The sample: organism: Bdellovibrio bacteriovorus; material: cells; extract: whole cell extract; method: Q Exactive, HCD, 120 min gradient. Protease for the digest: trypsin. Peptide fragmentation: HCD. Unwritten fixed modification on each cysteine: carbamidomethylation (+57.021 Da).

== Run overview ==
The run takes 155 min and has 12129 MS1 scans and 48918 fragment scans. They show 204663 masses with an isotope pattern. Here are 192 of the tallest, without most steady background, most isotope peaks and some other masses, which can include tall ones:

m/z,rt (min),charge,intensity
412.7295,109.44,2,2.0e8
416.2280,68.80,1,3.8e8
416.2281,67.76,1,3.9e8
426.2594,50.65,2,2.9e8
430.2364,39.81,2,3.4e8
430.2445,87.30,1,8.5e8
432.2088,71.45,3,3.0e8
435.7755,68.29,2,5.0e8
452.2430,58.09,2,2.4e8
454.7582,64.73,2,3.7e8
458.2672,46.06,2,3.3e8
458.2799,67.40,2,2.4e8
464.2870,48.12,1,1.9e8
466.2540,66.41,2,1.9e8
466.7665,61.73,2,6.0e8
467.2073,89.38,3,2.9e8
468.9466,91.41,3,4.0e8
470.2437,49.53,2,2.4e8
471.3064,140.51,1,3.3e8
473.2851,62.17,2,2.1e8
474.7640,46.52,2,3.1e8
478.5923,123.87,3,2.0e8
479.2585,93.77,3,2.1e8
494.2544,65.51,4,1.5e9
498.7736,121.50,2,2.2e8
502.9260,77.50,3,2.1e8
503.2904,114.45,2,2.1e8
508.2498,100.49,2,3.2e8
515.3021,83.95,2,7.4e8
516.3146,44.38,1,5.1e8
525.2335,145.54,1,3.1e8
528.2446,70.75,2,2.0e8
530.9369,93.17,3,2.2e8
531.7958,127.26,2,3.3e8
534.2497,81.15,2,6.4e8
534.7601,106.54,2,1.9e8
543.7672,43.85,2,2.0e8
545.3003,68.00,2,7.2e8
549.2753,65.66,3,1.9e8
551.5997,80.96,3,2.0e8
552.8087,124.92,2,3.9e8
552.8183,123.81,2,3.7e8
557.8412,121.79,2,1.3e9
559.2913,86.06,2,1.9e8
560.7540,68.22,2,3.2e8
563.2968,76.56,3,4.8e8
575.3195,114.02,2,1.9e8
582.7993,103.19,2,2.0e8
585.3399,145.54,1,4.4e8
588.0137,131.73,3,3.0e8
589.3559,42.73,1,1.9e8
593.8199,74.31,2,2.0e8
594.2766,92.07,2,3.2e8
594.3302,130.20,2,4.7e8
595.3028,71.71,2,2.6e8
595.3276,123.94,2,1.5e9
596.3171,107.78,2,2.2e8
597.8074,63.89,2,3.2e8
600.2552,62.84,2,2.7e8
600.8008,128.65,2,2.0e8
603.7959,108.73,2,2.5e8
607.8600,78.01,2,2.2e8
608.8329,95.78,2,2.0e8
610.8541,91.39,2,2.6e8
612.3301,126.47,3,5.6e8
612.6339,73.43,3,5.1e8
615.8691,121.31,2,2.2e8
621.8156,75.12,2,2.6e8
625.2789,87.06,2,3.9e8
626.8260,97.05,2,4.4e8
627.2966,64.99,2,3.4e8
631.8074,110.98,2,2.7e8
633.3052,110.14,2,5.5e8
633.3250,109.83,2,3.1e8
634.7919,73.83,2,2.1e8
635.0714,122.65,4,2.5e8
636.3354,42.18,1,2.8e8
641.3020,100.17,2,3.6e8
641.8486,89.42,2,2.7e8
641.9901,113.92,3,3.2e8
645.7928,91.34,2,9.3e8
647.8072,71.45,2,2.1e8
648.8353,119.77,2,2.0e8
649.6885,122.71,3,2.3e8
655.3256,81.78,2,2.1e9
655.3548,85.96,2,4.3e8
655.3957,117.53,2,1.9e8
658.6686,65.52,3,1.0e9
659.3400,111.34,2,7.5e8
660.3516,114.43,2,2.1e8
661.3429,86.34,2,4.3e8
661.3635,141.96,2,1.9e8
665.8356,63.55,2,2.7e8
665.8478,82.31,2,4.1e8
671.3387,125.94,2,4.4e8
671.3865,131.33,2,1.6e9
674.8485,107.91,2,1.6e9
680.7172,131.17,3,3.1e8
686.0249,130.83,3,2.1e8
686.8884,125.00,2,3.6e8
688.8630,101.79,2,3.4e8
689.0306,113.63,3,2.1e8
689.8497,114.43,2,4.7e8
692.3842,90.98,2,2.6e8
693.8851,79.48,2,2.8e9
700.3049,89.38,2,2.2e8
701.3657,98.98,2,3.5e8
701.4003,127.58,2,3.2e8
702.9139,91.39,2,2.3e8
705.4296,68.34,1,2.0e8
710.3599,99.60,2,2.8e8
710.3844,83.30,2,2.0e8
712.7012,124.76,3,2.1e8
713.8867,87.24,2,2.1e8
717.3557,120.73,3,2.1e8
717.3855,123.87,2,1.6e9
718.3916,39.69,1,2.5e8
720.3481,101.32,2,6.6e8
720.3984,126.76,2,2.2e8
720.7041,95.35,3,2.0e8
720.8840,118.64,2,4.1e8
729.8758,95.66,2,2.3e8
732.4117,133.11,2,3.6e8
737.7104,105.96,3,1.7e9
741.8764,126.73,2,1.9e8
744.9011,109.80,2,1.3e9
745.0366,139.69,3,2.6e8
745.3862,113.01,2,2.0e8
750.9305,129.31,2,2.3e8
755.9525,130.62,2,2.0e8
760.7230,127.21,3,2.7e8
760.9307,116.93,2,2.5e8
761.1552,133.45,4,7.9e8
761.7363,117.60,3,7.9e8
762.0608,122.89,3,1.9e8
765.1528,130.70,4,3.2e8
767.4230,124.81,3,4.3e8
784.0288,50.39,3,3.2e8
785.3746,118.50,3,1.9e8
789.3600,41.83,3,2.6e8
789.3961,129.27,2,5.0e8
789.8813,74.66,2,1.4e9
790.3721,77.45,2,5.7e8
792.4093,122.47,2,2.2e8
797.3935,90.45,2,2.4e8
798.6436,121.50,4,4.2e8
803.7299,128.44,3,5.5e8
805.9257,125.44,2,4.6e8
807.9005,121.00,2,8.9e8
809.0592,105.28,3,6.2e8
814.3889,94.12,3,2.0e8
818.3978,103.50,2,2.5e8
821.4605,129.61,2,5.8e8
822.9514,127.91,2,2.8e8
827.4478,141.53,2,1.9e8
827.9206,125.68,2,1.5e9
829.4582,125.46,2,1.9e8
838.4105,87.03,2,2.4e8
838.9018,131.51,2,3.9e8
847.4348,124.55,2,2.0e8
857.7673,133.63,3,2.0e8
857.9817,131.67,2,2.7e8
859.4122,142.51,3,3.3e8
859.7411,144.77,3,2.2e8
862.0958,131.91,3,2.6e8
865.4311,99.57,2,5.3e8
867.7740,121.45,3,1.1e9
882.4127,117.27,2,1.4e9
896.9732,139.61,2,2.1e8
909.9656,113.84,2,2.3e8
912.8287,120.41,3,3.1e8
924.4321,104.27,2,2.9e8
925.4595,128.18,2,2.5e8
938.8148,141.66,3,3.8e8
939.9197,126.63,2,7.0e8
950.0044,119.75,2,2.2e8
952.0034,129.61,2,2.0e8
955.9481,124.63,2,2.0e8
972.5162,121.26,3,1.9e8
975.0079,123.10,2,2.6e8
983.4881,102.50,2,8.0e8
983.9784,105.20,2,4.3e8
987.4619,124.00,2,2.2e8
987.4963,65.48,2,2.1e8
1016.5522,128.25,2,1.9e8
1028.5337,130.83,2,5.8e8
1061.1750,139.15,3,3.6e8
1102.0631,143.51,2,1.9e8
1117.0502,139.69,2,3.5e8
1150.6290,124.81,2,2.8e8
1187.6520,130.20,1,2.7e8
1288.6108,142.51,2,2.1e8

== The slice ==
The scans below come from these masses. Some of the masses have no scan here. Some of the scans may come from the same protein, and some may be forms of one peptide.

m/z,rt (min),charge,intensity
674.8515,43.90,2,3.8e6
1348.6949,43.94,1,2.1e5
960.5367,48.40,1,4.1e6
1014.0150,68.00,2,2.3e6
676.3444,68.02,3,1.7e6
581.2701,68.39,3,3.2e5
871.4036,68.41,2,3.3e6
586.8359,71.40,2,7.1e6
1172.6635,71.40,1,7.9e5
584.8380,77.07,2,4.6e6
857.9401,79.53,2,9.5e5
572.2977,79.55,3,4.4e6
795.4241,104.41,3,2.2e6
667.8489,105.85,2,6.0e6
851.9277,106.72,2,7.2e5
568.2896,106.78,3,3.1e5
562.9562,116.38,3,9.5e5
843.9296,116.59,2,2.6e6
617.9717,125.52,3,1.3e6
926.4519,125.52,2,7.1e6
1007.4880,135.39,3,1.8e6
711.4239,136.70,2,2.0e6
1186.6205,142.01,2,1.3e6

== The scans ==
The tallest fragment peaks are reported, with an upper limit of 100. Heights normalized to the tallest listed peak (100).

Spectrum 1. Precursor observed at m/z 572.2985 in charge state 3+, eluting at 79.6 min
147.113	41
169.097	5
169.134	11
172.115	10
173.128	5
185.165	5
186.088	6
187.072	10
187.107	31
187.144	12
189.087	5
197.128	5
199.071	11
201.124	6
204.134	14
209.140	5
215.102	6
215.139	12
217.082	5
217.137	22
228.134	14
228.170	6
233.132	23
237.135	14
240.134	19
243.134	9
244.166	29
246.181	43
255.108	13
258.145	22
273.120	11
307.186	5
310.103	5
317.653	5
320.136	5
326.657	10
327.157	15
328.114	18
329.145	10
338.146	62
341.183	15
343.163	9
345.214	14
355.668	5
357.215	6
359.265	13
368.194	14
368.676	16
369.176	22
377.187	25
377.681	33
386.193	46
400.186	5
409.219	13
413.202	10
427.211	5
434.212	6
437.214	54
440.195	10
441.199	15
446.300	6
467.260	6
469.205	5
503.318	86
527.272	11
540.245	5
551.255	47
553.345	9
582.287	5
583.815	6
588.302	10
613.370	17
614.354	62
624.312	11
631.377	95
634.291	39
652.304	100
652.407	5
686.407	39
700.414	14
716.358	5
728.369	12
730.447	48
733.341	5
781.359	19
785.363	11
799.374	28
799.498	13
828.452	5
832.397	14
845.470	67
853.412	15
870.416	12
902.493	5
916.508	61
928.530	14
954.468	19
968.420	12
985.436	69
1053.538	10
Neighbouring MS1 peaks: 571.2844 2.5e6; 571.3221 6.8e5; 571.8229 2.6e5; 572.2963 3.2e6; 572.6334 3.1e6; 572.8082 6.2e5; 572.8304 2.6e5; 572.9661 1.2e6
First choice: AEHVNTFADVQGSIVK
Match confidence: 0.99
Source protein: Porin (Bd0574, Q6MQA4)
Ion assignments: 147.113 (y1) | 173.128 (int. SI-CO) | 186.088 (int. QG) | 187.072 (int. AD) | 187.107 (int. DV-CO) | 201.124 (int. SI) | 209.140 (int. HV-CO) | 215.102 (int. DV) | 215.139 (y4-NH3^2+) | 228.134 (int. VQ) | 228.170 (y2-H2O) | 237.135 (int. HV) | 240.134 (int. GSI-H2O) | 246.181 (y2) | 255.108 (int. QGS-H2O) | 258.145 (int. GSI) | 273.120 (int. QGS) | 307.186 (y6-H2O^2+) | 317.653 (b6-H2O^2+) | 320.136 (b3-H2O) | 326.657 (b6^2+) | 338.146 (b3) | 343.163 (int. DVQ) | 357.215 (y7-NH3^2+) | 359.265 (y3) | 400.186 (b7^2+) | 409.219 (a4) | 437.214 (b4) | 446.300 (y4) | 503.318 (y5) | 551.255 (b5) | 613.370 (y6-H2O) | 614.354 (y6-NH3) | 624.312 (a6) | 631.377 (y6) | 634.291 (b6-H2O) | 652.304 (b6) | 730.447 (y7) | 781.359 (b7-H2O) | 799.374 (b7) | 828.452 (y8-NH3) | 845.470 (y8) | 870.416 (b8) | 916.508 (y9) | 968.420 (b9-NH3) | 985.436 (b9)

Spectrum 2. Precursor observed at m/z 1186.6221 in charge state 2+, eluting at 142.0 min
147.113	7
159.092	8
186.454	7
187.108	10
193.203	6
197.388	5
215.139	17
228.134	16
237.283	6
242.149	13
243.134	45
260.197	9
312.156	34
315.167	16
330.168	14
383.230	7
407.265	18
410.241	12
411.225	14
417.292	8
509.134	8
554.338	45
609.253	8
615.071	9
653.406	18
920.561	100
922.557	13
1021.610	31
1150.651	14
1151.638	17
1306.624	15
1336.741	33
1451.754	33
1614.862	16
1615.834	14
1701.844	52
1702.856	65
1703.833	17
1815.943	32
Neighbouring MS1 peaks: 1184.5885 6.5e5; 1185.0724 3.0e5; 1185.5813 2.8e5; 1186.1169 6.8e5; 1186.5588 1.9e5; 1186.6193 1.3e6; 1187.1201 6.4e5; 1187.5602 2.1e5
First choice: LESVQLSYDWETPGLVFFLK as its M+1 isotope
Match confidence: 0.99
Source protein: Porin (Bd0574, Q6MQA4)
Ion assignments: 147.113 (y1) | 159.092 (imm W) | 187.108 (int. SV) | 215.139 (a2) | 228.134 (int. VQ) | 242.149 (int. QL) | 243.134 (b2) | 260.197 (y2) | 312.156 (b3-H2O) | 315.167 (int. SVQ) | 330.168 (b3) | 407.265 (y3) | 411.225 (b4-H2O) | 554.338 (y4) | 653.406 (y5) | 920.561 (y8) | 1021.610 (y9) | 1150.651 (y10) | 1336.741 (y11) | 1451.754 (y12) | 1701.844 (y14) | 1702.856 (y14 isotope)

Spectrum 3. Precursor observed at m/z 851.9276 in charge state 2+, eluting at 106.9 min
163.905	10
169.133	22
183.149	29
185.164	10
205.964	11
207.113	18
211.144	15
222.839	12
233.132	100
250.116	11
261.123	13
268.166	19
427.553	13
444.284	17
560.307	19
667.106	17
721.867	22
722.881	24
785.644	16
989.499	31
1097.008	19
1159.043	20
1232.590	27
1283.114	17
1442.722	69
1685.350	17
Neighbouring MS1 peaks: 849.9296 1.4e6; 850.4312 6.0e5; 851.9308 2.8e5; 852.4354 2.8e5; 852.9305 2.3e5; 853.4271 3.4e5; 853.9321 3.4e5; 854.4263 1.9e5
First choice: M[Oxidation]IPLGWAETGAGVEQK
Match confidence: 0.90
Source protein: Porin (Bd0574, Q6MQA4)
Ion assignments: 183.149 (int. IP-CO) | 211.144 (int. IP) | 233.132 (a2) | 261.123 (b2) | 268.166 (int. PLG) | 560.307 (y5) | 721.867 (y14^2+) | 989.499 (y10) | 1232.590 (y12) | 1442.722 (y14)

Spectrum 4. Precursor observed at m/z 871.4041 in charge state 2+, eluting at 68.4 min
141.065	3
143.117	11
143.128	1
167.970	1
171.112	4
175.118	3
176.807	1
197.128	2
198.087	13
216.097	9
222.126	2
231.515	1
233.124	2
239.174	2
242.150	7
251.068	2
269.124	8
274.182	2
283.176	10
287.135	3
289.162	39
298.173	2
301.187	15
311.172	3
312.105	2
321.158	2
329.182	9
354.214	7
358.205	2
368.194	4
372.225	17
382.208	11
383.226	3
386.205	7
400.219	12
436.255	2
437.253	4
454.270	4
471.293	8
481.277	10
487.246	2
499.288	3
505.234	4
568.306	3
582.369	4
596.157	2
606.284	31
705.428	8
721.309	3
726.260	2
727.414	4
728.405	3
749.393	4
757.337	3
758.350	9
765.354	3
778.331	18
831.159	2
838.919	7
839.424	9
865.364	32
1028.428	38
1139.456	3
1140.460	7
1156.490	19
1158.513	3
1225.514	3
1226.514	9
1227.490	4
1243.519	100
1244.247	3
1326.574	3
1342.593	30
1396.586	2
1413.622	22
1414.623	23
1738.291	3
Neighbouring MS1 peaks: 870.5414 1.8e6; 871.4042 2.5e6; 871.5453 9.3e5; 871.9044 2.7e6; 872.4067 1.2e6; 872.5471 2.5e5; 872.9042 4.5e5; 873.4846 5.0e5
First choice: GTGIAVSQYSGDTTDNR
Match confidence: 0.99
Source protein: Porin (Bd0574, Q6MQA4)
Ion assignments: 141.065 (b2-H2O) | 143.117 (int. GI-CO) | 171.112 (int. GI) | 175.118 (y1) | 198.087 (b3-H2O) | 216.097 (b3) | 242.150 (int. GIA) | 289.162 (y2) | 301.187 (a4) | 311.172 (b4-H2O) | 329.182 (b4) | 372.225 (a5) | 382.208 (b5-H2O) | 386.205 (int. AVSQ) | 400.219 (b5) | 471.293 (a6) | 481.277 (b6-H2O) | 499.288 (b6) | 505.234 (y4) | 568.306 (b7-H2O) | 606.284 (y5) | 721.309 (y6) | 778.331 (y7) | 865.364 (y8) | 1028.428 (y9) | 1139.456 (y10-NH3) | 1156.490 (y10) | 1225.514 (y11-H2O) | 1243.519 (y11) | 1342.593 (y12) | 1396.586 (y13-NH3) | 1413.622 (y13) | 1414.623 (y13 isotope)

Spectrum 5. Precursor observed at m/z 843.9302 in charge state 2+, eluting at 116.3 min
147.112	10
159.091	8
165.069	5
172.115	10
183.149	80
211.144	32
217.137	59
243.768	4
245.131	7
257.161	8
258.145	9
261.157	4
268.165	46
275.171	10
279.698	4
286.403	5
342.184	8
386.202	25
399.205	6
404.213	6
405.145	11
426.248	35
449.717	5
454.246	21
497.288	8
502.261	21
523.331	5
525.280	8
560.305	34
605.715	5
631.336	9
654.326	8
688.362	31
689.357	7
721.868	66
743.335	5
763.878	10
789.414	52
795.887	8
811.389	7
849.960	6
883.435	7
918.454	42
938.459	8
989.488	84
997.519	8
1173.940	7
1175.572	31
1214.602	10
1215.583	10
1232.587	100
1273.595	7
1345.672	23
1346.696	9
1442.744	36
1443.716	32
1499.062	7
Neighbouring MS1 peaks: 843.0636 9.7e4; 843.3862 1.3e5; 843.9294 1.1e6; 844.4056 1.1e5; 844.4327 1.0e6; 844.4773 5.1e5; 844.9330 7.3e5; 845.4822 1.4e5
Relative to scan 3, the neutral mass is about 15.99 Da lighter. Recurring here: scan 3's y5, y10, y12 and y14^2+. Shifted by that mass: scan 3's b2 to 245.131.
First choice: MIPLGWAETGAGVEQK
Match confidence: 0.99
Source protein: Porin (Bd0574, Q6MQA4)
Ion assignments: 147.112 (y1) | 159.091 (imm W) | 183.149 (int. IP-CO) | 211.144 (int. IP) | 217.137 (a2) | 245.131 (b2) | 257.161 (y2-H2O) | 258.145 (y2-NH3) | 268.165 (int. PLG) | 275.171 (y2) | 342.184 (b3) | 386.202 (y3-H2O) | 404.213 (y3) | 454.246 (int. PLGW) | 525.280 (int. PLGWA) | 560.305 (y5) | 631.336 (y6) | 654.326 (int. PLGWAE) | 688.362 (y7) | 721.868 (y14^2+) | 789.414 (y8) | 918.454 (y9) | 989.488 (y10) | 1175.572 (y11) | 1232.587 (y12) | 1345.672 (y13)

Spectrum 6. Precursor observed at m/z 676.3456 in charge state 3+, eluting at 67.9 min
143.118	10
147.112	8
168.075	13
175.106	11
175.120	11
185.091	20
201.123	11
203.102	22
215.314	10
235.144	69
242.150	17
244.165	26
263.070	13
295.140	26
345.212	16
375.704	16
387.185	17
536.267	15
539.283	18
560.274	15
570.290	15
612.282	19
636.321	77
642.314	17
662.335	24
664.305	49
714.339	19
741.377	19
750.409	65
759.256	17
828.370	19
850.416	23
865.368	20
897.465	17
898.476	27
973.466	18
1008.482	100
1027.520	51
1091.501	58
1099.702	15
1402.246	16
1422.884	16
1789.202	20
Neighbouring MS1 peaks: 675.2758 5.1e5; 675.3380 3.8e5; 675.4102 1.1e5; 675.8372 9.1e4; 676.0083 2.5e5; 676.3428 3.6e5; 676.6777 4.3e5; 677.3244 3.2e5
First choice: TTTTTTAVLQGTSTTESTPK as its M+1 isotope
Match confidence: 0.90
Source protein: Porin (Bd0574, Q6MQA4)
Ion assignments: 147.112 (y1) | 175.106 (a2) | 185.091 (b2-H2O) | 203.102 (b2) | 244.165 (y2) | 345.212 (y3) | 387.185 (b4-H2O) | 662.335 (y6) | 850.416 (y8) | 1008.482 (y10)

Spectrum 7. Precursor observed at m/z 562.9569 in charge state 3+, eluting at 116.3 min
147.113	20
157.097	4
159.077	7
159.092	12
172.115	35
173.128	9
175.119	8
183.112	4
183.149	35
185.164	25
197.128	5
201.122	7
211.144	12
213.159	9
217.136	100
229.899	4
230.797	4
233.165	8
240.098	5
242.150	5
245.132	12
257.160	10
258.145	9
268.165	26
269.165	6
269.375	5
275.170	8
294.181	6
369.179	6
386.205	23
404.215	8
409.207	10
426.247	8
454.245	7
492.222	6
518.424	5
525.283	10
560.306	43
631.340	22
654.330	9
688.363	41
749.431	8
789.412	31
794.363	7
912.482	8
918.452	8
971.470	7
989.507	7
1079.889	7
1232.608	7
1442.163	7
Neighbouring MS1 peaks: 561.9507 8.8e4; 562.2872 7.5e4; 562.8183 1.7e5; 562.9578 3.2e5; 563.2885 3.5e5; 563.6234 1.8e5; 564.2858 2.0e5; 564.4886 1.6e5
The same neutral mass as scan 5, in a different charge state and at about the same time. Shared peaks include that scan's y1, y2, y3, y5, y6, y7, y8 and y9.
First choice: MIPLGWAETGAGVEQK
Match confidence: 0.99
Source protein: Porin (Bd0574, Q6MQA4)
Ion assignments: 147.113 (y1) | 157.097 (int. GV) | 159.077 (int. TG) | 159.092 (imm W) | 183.149 (int. IP-CO) | 211.144 (int. IP) | 217.136 (a2) | 245.132 (b2) | 257.160 (y2-H2O) | 258.145 (y2-NH3) | 268.165 (int. PLG) | 275.170 (y2) | 386.205 (y3-H2O) | 404.215 (y3) | 454.245 (int. PLGW) | 525.283 (int. PLGWA) | 560.306 (y5) | 631.340 (y6) | 688.363 (y7) | 789.412 (y8) | 918.452 (y9) | 971.470 (y10-H2O)

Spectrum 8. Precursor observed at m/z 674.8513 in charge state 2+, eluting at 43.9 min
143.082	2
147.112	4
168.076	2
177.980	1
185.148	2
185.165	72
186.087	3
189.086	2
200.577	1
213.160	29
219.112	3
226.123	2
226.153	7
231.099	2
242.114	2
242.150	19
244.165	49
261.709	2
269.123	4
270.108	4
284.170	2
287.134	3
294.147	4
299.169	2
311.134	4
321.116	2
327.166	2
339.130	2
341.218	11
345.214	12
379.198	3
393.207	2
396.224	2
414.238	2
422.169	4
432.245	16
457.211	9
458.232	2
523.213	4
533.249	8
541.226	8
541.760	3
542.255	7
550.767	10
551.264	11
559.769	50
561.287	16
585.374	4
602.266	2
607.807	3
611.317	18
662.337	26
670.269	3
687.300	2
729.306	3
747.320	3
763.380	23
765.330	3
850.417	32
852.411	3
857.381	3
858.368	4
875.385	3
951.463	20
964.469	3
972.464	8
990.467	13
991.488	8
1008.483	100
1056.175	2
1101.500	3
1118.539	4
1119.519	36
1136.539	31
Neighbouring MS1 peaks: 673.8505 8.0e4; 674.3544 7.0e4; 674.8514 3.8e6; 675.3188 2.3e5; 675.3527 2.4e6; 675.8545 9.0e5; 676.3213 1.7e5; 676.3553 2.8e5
First choice: VLQGTSTTESTPK
Match confidence: 0.99
Source protein: Porin (Bd0574, Q6MQA4)
Ion assignments: 147.112 (y1) | 185.165 (a2) | 186.087 (int. QG) | 189.086 (int. TS) | 213.160 (b2) | 226.153 (y2-H2O) | 231.099 (int. TE) | 242.150 (int. LQ) | 244.165 (y2) | 269.123 (int. QGT-H2O) | 287.134 (int. QGT) | 299.169 (int. LQG) | 341.218 (b3) | 345.214 (y3) | 414.238 (y4-H2O) | 432.245 (y4) | 559.769 (y11-H2O^2+) | 561.287 (y5) | 662.337 (y6) | 763.380 (y7) | 850.417 (y8) | 951.463 (y9) | 990.467 (y10-H2O) | 1008.483 (y10) | 1118.539 (y11-H2O) | 1119.519 (y11-NH3) | 1136.539 (y11)

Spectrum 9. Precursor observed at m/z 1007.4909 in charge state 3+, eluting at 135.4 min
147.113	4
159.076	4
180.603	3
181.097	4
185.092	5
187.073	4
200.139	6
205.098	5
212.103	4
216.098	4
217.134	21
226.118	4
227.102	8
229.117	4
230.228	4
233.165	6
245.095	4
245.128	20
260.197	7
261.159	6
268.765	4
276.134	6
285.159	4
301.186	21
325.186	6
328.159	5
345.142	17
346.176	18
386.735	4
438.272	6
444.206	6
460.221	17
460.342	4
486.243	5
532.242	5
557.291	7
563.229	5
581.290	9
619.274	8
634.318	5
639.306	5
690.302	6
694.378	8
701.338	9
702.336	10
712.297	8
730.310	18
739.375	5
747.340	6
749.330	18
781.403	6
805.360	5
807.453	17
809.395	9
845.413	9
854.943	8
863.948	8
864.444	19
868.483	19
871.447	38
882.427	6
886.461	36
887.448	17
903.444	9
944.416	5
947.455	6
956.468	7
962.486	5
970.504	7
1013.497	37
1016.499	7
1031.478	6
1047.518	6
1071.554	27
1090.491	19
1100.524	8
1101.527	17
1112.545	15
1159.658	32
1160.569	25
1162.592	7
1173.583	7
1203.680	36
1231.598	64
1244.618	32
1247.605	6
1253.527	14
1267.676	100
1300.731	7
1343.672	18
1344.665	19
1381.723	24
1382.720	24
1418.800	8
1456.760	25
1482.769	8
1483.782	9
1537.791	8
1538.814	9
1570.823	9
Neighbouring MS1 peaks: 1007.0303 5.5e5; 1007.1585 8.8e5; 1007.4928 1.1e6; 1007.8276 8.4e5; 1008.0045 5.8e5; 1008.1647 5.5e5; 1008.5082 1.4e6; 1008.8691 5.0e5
First choice: DKTELEGLPETYQANVAFGFDLSAFEK as its M+1 isotope
Match confidence: 0.90
Source protein: Porin (Bd0574, Q6MQA4)
Ion assignments: 147.113 (y1) | 226.118 (b2-H2O) | 227.102 (b2-NH3) | 581.290 (y5) | 694.378 (y6) | 809.395 (y7) | 845.413 (b15^2+) | 886.461 (b8) | 956.468 (y8) | 1013.497 (y9) | 1112.545 (b10) | 1160.569 (y10) | 1231.598 (y11)

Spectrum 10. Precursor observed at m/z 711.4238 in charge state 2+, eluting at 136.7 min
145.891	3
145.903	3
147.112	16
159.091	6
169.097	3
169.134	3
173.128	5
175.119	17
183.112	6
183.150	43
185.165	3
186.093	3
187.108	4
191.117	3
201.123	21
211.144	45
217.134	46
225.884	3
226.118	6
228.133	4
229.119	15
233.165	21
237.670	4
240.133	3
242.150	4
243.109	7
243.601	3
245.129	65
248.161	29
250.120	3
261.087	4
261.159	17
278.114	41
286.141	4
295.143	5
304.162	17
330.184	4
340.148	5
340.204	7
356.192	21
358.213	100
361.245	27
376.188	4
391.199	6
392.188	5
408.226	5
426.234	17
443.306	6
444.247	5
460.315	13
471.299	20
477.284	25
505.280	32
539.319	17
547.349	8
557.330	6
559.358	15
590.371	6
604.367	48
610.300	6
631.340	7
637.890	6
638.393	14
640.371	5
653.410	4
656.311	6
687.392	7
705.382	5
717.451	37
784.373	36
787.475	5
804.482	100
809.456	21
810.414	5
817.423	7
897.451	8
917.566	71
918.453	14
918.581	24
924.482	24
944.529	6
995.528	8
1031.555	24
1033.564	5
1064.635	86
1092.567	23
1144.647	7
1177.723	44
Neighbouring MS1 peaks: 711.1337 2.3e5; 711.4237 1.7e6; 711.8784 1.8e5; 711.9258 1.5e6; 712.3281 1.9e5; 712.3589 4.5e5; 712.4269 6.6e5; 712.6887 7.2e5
First choice: FPLFISLGSVLTK
Match confidence: 0.99
Source protein: Porin (Bd0574, Q6MQA4)
Ion assignments: 147.112 (y1) | 169.097 (int. SV-H2O) | 173.128 (int. IS-CO) | 183.112 (int. IS-H2O) | 183.150 (int. PL-CO) | 187.108 (int. SV) | 201.123 (int. IS) | 211.144 (int. PL) | 217.134 (a2) | 233.165 (int. LF-CO) | 245.129 (b2) | 248.161 (y2) | 261.159 (int. LF) | 340.204 (b3-H2O) | 358.213 (b3) | 361.245 (y3) | 460.315 (y4) | 471.299 (int. PLFI) | 477.284 (a4) | 505.280 (b4) | 547.349 (y5) | 604.367 (y6) | 637.890 (y12^2+) | 687.392 (b6-H2O) | 717.451 (y7) | 804.482 (y8) | 917.566 (y9) | 944.529 (b9-H2O) | 1064.635 (y10) | 1177.723 (y11)

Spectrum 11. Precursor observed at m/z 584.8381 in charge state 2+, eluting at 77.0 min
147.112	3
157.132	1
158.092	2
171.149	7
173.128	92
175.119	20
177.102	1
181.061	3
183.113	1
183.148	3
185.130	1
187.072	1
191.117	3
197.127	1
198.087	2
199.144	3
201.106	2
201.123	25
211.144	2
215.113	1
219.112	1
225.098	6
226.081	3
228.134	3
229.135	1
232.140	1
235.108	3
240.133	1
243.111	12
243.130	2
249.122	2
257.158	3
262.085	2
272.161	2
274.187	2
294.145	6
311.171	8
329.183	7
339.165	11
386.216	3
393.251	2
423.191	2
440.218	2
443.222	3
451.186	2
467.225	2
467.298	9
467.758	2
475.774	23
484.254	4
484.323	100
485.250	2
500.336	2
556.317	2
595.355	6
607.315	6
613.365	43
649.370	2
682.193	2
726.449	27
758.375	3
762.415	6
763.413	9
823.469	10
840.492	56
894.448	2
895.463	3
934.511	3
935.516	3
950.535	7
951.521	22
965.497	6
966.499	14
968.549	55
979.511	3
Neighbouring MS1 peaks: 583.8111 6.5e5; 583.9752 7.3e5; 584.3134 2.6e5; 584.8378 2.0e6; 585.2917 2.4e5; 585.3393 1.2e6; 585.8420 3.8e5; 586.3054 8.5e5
First choice: TVQNLEPIVR
Match confidence: 0.99
Source protein: Porin (Bd0574, Q6MQA4)
Ion assignments: 158.092 (y1-NH3) | 173.128 (a2) | 175.119 (y1) | 183.113 (b2-H2O) | 183.148 (int. PI-CO) | 201.123 (b2) | 211.144 (int. PI) | 215.113 (int. QN-CO) | 228.134 (int. VQ) | 243.111 (int. QN) | 257.158 (y2-NH3) | 274.187 (y2) | 311.171 (b3-H2O) | 329.183 (b3) | 443.222 (b4) | 467.298 (y4-NH3) | 475.774 (y8-H2O^2+) | 484.323 (y4) | 595.355 (y5-H2O) | 613.365 (y5) | 726.449 (y6) | 823.469 (y7-NH3) | 840.492 (y7) | 950.535 (y8-H2O) | 951.521 (y8-NH3) | 968.549 (y8)

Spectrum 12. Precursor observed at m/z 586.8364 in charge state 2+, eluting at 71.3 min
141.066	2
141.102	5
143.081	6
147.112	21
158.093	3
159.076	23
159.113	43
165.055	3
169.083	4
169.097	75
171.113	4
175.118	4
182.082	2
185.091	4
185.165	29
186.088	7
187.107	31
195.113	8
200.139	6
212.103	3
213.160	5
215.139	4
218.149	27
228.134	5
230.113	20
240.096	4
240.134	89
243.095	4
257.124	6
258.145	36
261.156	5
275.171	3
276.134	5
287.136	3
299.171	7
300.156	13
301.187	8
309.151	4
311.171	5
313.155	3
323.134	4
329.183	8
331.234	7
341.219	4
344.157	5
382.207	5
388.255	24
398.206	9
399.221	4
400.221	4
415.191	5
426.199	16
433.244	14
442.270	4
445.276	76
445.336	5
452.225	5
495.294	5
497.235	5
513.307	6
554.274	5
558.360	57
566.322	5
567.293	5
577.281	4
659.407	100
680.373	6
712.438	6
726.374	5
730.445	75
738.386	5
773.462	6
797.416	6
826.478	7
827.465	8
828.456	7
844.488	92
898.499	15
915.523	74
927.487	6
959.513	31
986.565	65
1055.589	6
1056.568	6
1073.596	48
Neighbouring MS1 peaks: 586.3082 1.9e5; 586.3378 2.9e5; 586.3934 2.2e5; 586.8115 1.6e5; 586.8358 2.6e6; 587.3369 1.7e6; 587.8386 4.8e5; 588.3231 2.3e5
First choice: VSAANATLGGLAK
Match confidence: 0.99
Source protein: Porin (Bd0574, Q6MQA4)
Ion assignments: 141.066 (int. SA-H2O) | 143.081 (int. AA) | 147.112 (y1) | 158.093 (int. AN-CO) | 159.076 (int. SA) | 159.113 (a2) | 169.097 (b2-H2O) | 171.113 (int. LG) | 186.088 (int. AN) | 187.107 (b2) | 200.139 (y2-H2O) | 212.103 (int. SAA-H2O) | 215.139 (int. TL) | 218.149 (y2) | 228.134 (int. LGG) | 230.113 (int. SAA) | 240.134 (b3-H2O) | 257.124 (int. AAN) | 258.145 (b3) | 287.136 (int. NAT) | 299.171 (int. GGLA) | 301.187 (a4) | 311.171 (b4-H2O) | 329.183 (b4) | 331.234 (y3) | 341.219 (int. LGGL) | 344.157 (int. SAAN) | 388.255 (y4) | 400.221 (int. NATL) | 426.199 (b5-NH3) | 445.276 (y5) | 497.235 (b6-NH3) | 558.360 (y6) | 659.407 (y7) | 712.438 (y8-H2O) | 730.445 (y8) | 826.478 (y9-H2O) | 827.465 (y9-NH3) | 844.488 (y9) | 898.499 (y10-NH3) | 915.523 (y10) | 986.565 (y11) | 1055.589 (y12-H2O) | 1056.568 (y12-NH3) | 1073.596 (y12)

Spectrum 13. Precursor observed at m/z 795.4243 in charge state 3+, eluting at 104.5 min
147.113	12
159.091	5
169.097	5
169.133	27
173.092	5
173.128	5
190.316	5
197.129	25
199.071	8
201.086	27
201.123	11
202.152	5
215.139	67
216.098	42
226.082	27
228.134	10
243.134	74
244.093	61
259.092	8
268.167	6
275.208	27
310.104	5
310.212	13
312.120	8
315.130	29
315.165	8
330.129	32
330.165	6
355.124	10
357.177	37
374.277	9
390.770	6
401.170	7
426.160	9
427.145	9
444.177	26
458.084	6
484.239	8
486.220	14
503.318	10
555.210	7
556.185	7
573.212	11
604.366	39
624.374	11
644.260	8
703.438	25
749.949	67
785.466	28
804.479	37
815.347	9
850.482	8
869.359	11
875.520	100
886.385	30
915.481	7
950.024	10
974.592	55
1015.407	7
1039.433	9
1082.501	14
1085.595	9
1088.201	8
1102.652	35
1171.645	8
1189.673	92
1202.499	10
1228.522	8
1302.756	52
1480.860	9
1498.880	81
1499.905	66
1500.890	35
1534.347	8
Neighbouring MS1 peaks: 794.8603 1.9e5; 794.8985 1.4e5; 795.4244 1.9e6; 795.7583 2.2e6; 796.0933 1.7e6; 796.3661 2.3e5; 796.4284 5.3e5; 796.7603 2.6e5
First choice: IENEAEEAPVLSQVATVTEVKK
Match confidence: 0.99
Source protein: Porin (Bd0574, Q6MQA4)
Ion assignments: 147.113 (y1) | 169.097 (int. AP) | 169.133 (int. PV-CO) | 173.092 (int. AT) | 173.128 (int. LS-CO) | 197.129 (int. PV) | 201.086 (int. EA) | 201.123 (int. LS) | 215.139 (a2) | 216.098 (int. SQ) | 226.082 (int. EN-H2O) | 228.134 (int. QV) | 243.134 (b2) | 244.093 (int. EN) | 259.092 (int. EE) | 268.167 (int. APV) | 275.208 (y2) | 310.212 (int. PVL) | 312.120 (int. EAE-H2O) | 315.130 (int. NEA) | 315.165 (int. SQV) | 330.129 (int. EAE) | 330.165 (int. VTE) | 357.177 (b3) | 374.277 (y3) | 401.170 (int. AEEA) | 486.220 (b4) | 503.318 (y4) | 604.366 (y5) | 624.374 (int. PVLSQV) | 703.438 (y6) | 749.949 (y14^2+) | 785.466 (y15^2+) | 804.479 (y7) | 815.347 (b7) | 869.359 (b8-NH3) | 875.520 (y8) | 886.385 (b8) | 950.024 (y18^2+) | 974.592 (y9) | 1082.501 (b10) | 1102.652 (y10) | 1189.673 (y11) | 1302.756 (y12) | 1480.860 (y14-H2O) | 1498.880 (y14)

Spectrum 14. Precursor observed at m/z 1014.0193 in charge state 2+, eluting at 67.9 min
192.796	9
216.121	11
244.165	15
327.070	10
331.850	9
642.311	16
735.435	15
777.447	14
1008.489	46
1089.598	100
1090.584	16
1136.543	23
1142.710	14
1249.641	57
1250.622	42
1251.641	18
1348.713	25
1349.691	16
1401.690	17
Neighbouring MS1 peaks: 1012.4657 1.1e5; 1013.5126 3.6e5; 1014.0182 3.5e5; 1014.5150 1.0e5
First choice: TTTTTTAVLQGTSTTESTPK as its M+1 isotope
Match confidence: 0.90
Source protein: Porin (Bd0574, Q6MQA4)
Ion assignments: 244.165 (y2) | 1008.489 (y10) | 1136.543 (y11) | 1249.641 (y12) | 1348.713 (y13)

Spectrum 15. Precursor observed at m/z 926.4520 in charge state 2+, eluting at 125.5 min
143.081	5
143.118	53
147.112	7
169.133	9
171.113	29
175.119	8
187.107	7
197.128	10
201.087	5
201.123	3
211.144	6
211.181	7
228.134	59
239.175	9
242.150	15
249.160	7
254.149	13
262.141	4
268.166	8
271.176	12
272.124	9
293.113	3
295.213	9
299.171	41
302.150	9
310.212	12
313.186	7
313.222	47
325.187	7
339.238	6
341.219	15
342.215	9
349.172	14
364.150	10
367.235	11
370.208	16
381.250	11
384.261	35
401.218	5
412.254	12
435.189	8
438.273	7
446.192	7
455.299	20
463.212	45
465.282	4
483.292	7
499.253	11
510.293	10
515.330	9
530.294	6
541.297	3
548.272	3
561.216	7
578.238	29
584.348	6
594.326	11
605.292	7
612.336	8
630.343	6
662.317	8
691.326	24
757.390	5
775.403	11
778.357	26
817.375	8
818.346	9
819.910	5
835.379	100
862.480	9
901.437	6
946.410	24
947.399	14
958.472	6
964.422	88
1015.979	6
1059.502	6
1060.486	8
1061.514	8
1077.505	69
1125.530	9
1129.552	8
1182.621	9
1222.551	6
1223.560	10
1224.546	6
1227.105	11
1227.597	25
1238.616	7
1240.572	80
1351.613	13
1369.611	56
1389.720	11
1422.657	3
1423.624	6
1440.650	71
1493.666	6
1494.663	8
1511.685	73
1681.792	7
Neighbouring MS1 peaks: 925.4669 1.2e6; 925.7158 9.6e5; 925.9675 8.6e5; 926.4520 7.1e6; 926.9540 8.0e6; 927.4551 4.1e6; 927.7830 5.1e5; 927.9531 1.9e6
First choice: GLGIAAEYIEGSLDNSDK
Match confidence: 0.99
Source protein: Porin (Bd0574, Q6MQA4)
Ion assignments: 143.081 (int. AA) | 143.118 (a2) | 147.112 (y1) | 171.113 (b2) | 201.087 (int. AE) | 201.123 (int. SL) | 228.134 (b3) | 242.150 (int. GIA) | 262.141 (y2) | 272.124 (int. AAE) | 293.113 (int. EY) | 313.186 (int. GIAA) | 313.222 (a4) | 341.219 (b4) | 349.172 (y3) | 364.150 (int. AEY) | 384.261 (a5) | 412.254 (b5) | 435.189 (int. AAEY) | 446.192 (y4-NH3) | 455.299 (a6) | 463.212 (y4) | 465.282 (b6-H2O) | 483.292 (b6) | 561.216 (y5-NH3) | 578.238 (y5) | 594.326 (b7-H2O) | 612.336 (b7) | 691.326 (y6) | 757.390 (b8-H2O) | 775.403 (b8) | 778.357 (y7) | 817.375 (y8-H2O) | 818.346 (y8-NH3) | 835.379 (y8) | 946.410 (y9-H2O) | 947.399 (y9-NH3) | 964.422 (y9) | 1059.502 (y10-H2O) | 1060.486 (y10-NH3) | 1077.505 (y10) | 1222.551 (y11-H2O) | 1223.560 (y11-H2O isotope) | 1240.572 (y11) | 1351.613 (y12-H2O) | 1369.611 (y12) | 1423.624 (y13-NH3) | 1440.650 (y13) | 1493.666 (y14-H2O) | 1494.663 (y14-NH3) | 1511.685 (y14) | 1681.792 (y16)

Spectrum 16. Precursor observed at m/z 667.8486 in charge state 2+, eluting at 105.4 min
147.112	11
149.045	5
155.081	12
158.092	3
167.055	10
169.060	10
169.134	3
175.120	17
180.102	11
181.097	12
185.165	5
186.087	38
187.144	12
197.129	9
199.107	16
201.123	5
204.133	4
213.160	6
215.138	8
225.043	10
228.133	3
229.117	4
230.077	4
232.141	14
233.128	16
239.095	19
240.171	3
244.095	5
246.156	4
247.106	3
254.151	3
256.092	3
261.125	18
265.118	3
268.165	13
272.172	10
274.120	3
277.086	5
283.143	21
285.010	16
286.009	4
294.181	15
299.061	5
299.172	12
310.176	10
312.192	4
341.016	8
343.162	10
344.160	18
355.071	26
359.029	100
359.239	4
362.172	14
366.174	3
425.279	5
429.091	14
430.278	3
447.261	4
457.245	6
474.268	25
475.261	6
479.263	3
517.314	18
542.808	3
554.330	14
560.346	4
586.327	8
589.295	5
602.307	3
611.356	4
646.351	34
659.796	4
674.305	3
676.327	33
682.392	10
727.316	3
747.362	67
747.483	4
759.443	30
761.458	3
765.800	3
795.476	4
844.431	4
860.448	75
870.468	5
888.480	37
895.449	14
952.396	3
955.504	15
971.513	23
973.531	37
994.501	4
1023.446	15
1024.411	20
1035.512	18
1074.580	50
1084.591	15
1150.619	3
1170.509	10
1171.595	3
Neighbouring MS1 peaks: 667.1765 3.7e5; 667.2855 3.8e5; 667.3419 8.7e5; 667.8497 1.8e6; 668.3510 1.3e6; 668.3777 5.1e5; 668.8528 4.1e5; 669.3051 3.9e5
First choice: YPTILASDLEGR
Match confidence: 0.99
Source protein: Porin (Bd0574, Q6MQA4)
Ion assignments: 158.092 (y1-NH3) | 175.120 (y1) | 232.141 (y2) | 233.128 (a2) | 261.125 (b2) | 294.181 (int. PTI-H2O) | 312.192 (int. PTI) | 344.160 (b3-H2O) | 362.172 (b3) | 425.279 (int. PTIL) | 447.261 (a4) | 457.245 (b4-H2O) | 474.268 (y4) | 475.261 (b4) | 586.327 (y11^2+) | 589.295 (y5) | 676.327 (y6) | 747.362 (y7) | 860.448 (y8) | 973.531 (y9) | 1074.580 (y10)
Probable second peptide in the scan: GPILCLAGPPGVGK (2+), giving 147.112 (y1) | 155.081 (b2) | 204.133 (y2) | 268.165 (b3) | 554.330 (y6) | 611.356 (y7) | 682.392 (y8) | 795.476 (y9) | 955.504 (y10)

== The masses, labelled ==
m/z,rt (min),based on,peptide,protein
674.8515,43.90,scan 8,VLQGTSTTESTPK,Porin (Q6MQA4)
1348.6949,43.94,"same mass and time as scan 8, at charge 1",VLQGTSTTESTPK,Porin (Q6MQA4)
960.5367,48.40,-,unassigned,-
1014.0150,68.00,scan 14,TTTTTTAVLQGTSTTESTPK as its M+1 isotope,Porin (Q6MQA4)
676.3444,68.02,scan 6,TTTTTTAVLQGTSTTESTPK as its M+1 isotope,Porin (Q6MQA4)
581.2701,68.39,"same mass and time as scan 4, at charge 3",GTGIAVSQYSGDTTDNR,Porin (Q6MQA4)
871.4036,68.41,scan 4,GTGIAVSQYSGDTTDNR,Porin (Q6MQA4)
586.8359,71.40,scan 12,VSAANATLGGLAK,Porin (Q6MQA4)
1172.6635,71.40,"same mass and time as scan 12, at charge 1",VSAANATLGGLAK,Porin (Q6MQA4)
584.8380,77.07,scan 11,TVQNLEPIVR,Porin (Q6MQA4)
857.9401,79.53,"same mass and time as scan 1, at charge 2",AEHVNTFADVQGSIVK,Porin (Q6MQA4)
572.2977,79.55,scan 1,AEHVNTFADVQGSIVK,Porin (Q6MQA4)
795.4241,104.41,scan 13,IENEAEEAPVLSQVATVTEVKK,Porin (Q6MQA4)
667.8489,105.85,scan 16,YPTILASDLEGR,Porin (Q6MQA4)
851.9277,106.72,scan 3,M[Oxidation]IPLGWAETGAGVEQK,Porin (Q6MQA4)
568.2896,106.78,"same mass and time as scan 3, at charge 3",M[Oxidation]IPLGWAETGAGVEQK,Porin (Q6MQA4)
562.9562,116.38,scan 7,MIPLGWAETGAGVEQK,Porin (Q6MQA4)
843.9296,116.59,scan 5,MIPLGWAETGAGVEQK,Porin (Q6MQA4)
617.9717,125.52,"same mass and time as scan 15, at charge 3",GLGIAAEYIEGSLDNSDK,Porin (Q6MQA4)
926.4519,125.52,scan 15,GLGIAAEYIEGSLDNSDK,Porin (Q6MQA4)
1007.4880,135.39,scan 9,DKTELEGLPETYQANVAFGFDLSAFEK as its M+1 isotope,Porin (Q6MQA4)
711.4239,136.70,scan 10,FPLFISLGSVLTK,Porin (Q6MQA4)
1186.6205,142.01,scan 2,LESVQLSYDWETPGLVFFLK as its M+1 isotope,Porin (Q6MQA4)

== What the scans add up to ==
- Scans 1, 2, 3, 4, 5, 6, 7, 8, 9, 10, 11, 12, 13, 14, 15 and 16: 13 peptides of Porin (Bd0574, Q6MQA4). These scans cover residues 21-62, 85-94, 175-187, 191-218, 273-289, 314-344, 357-392 and 422-448 of its 448 residues.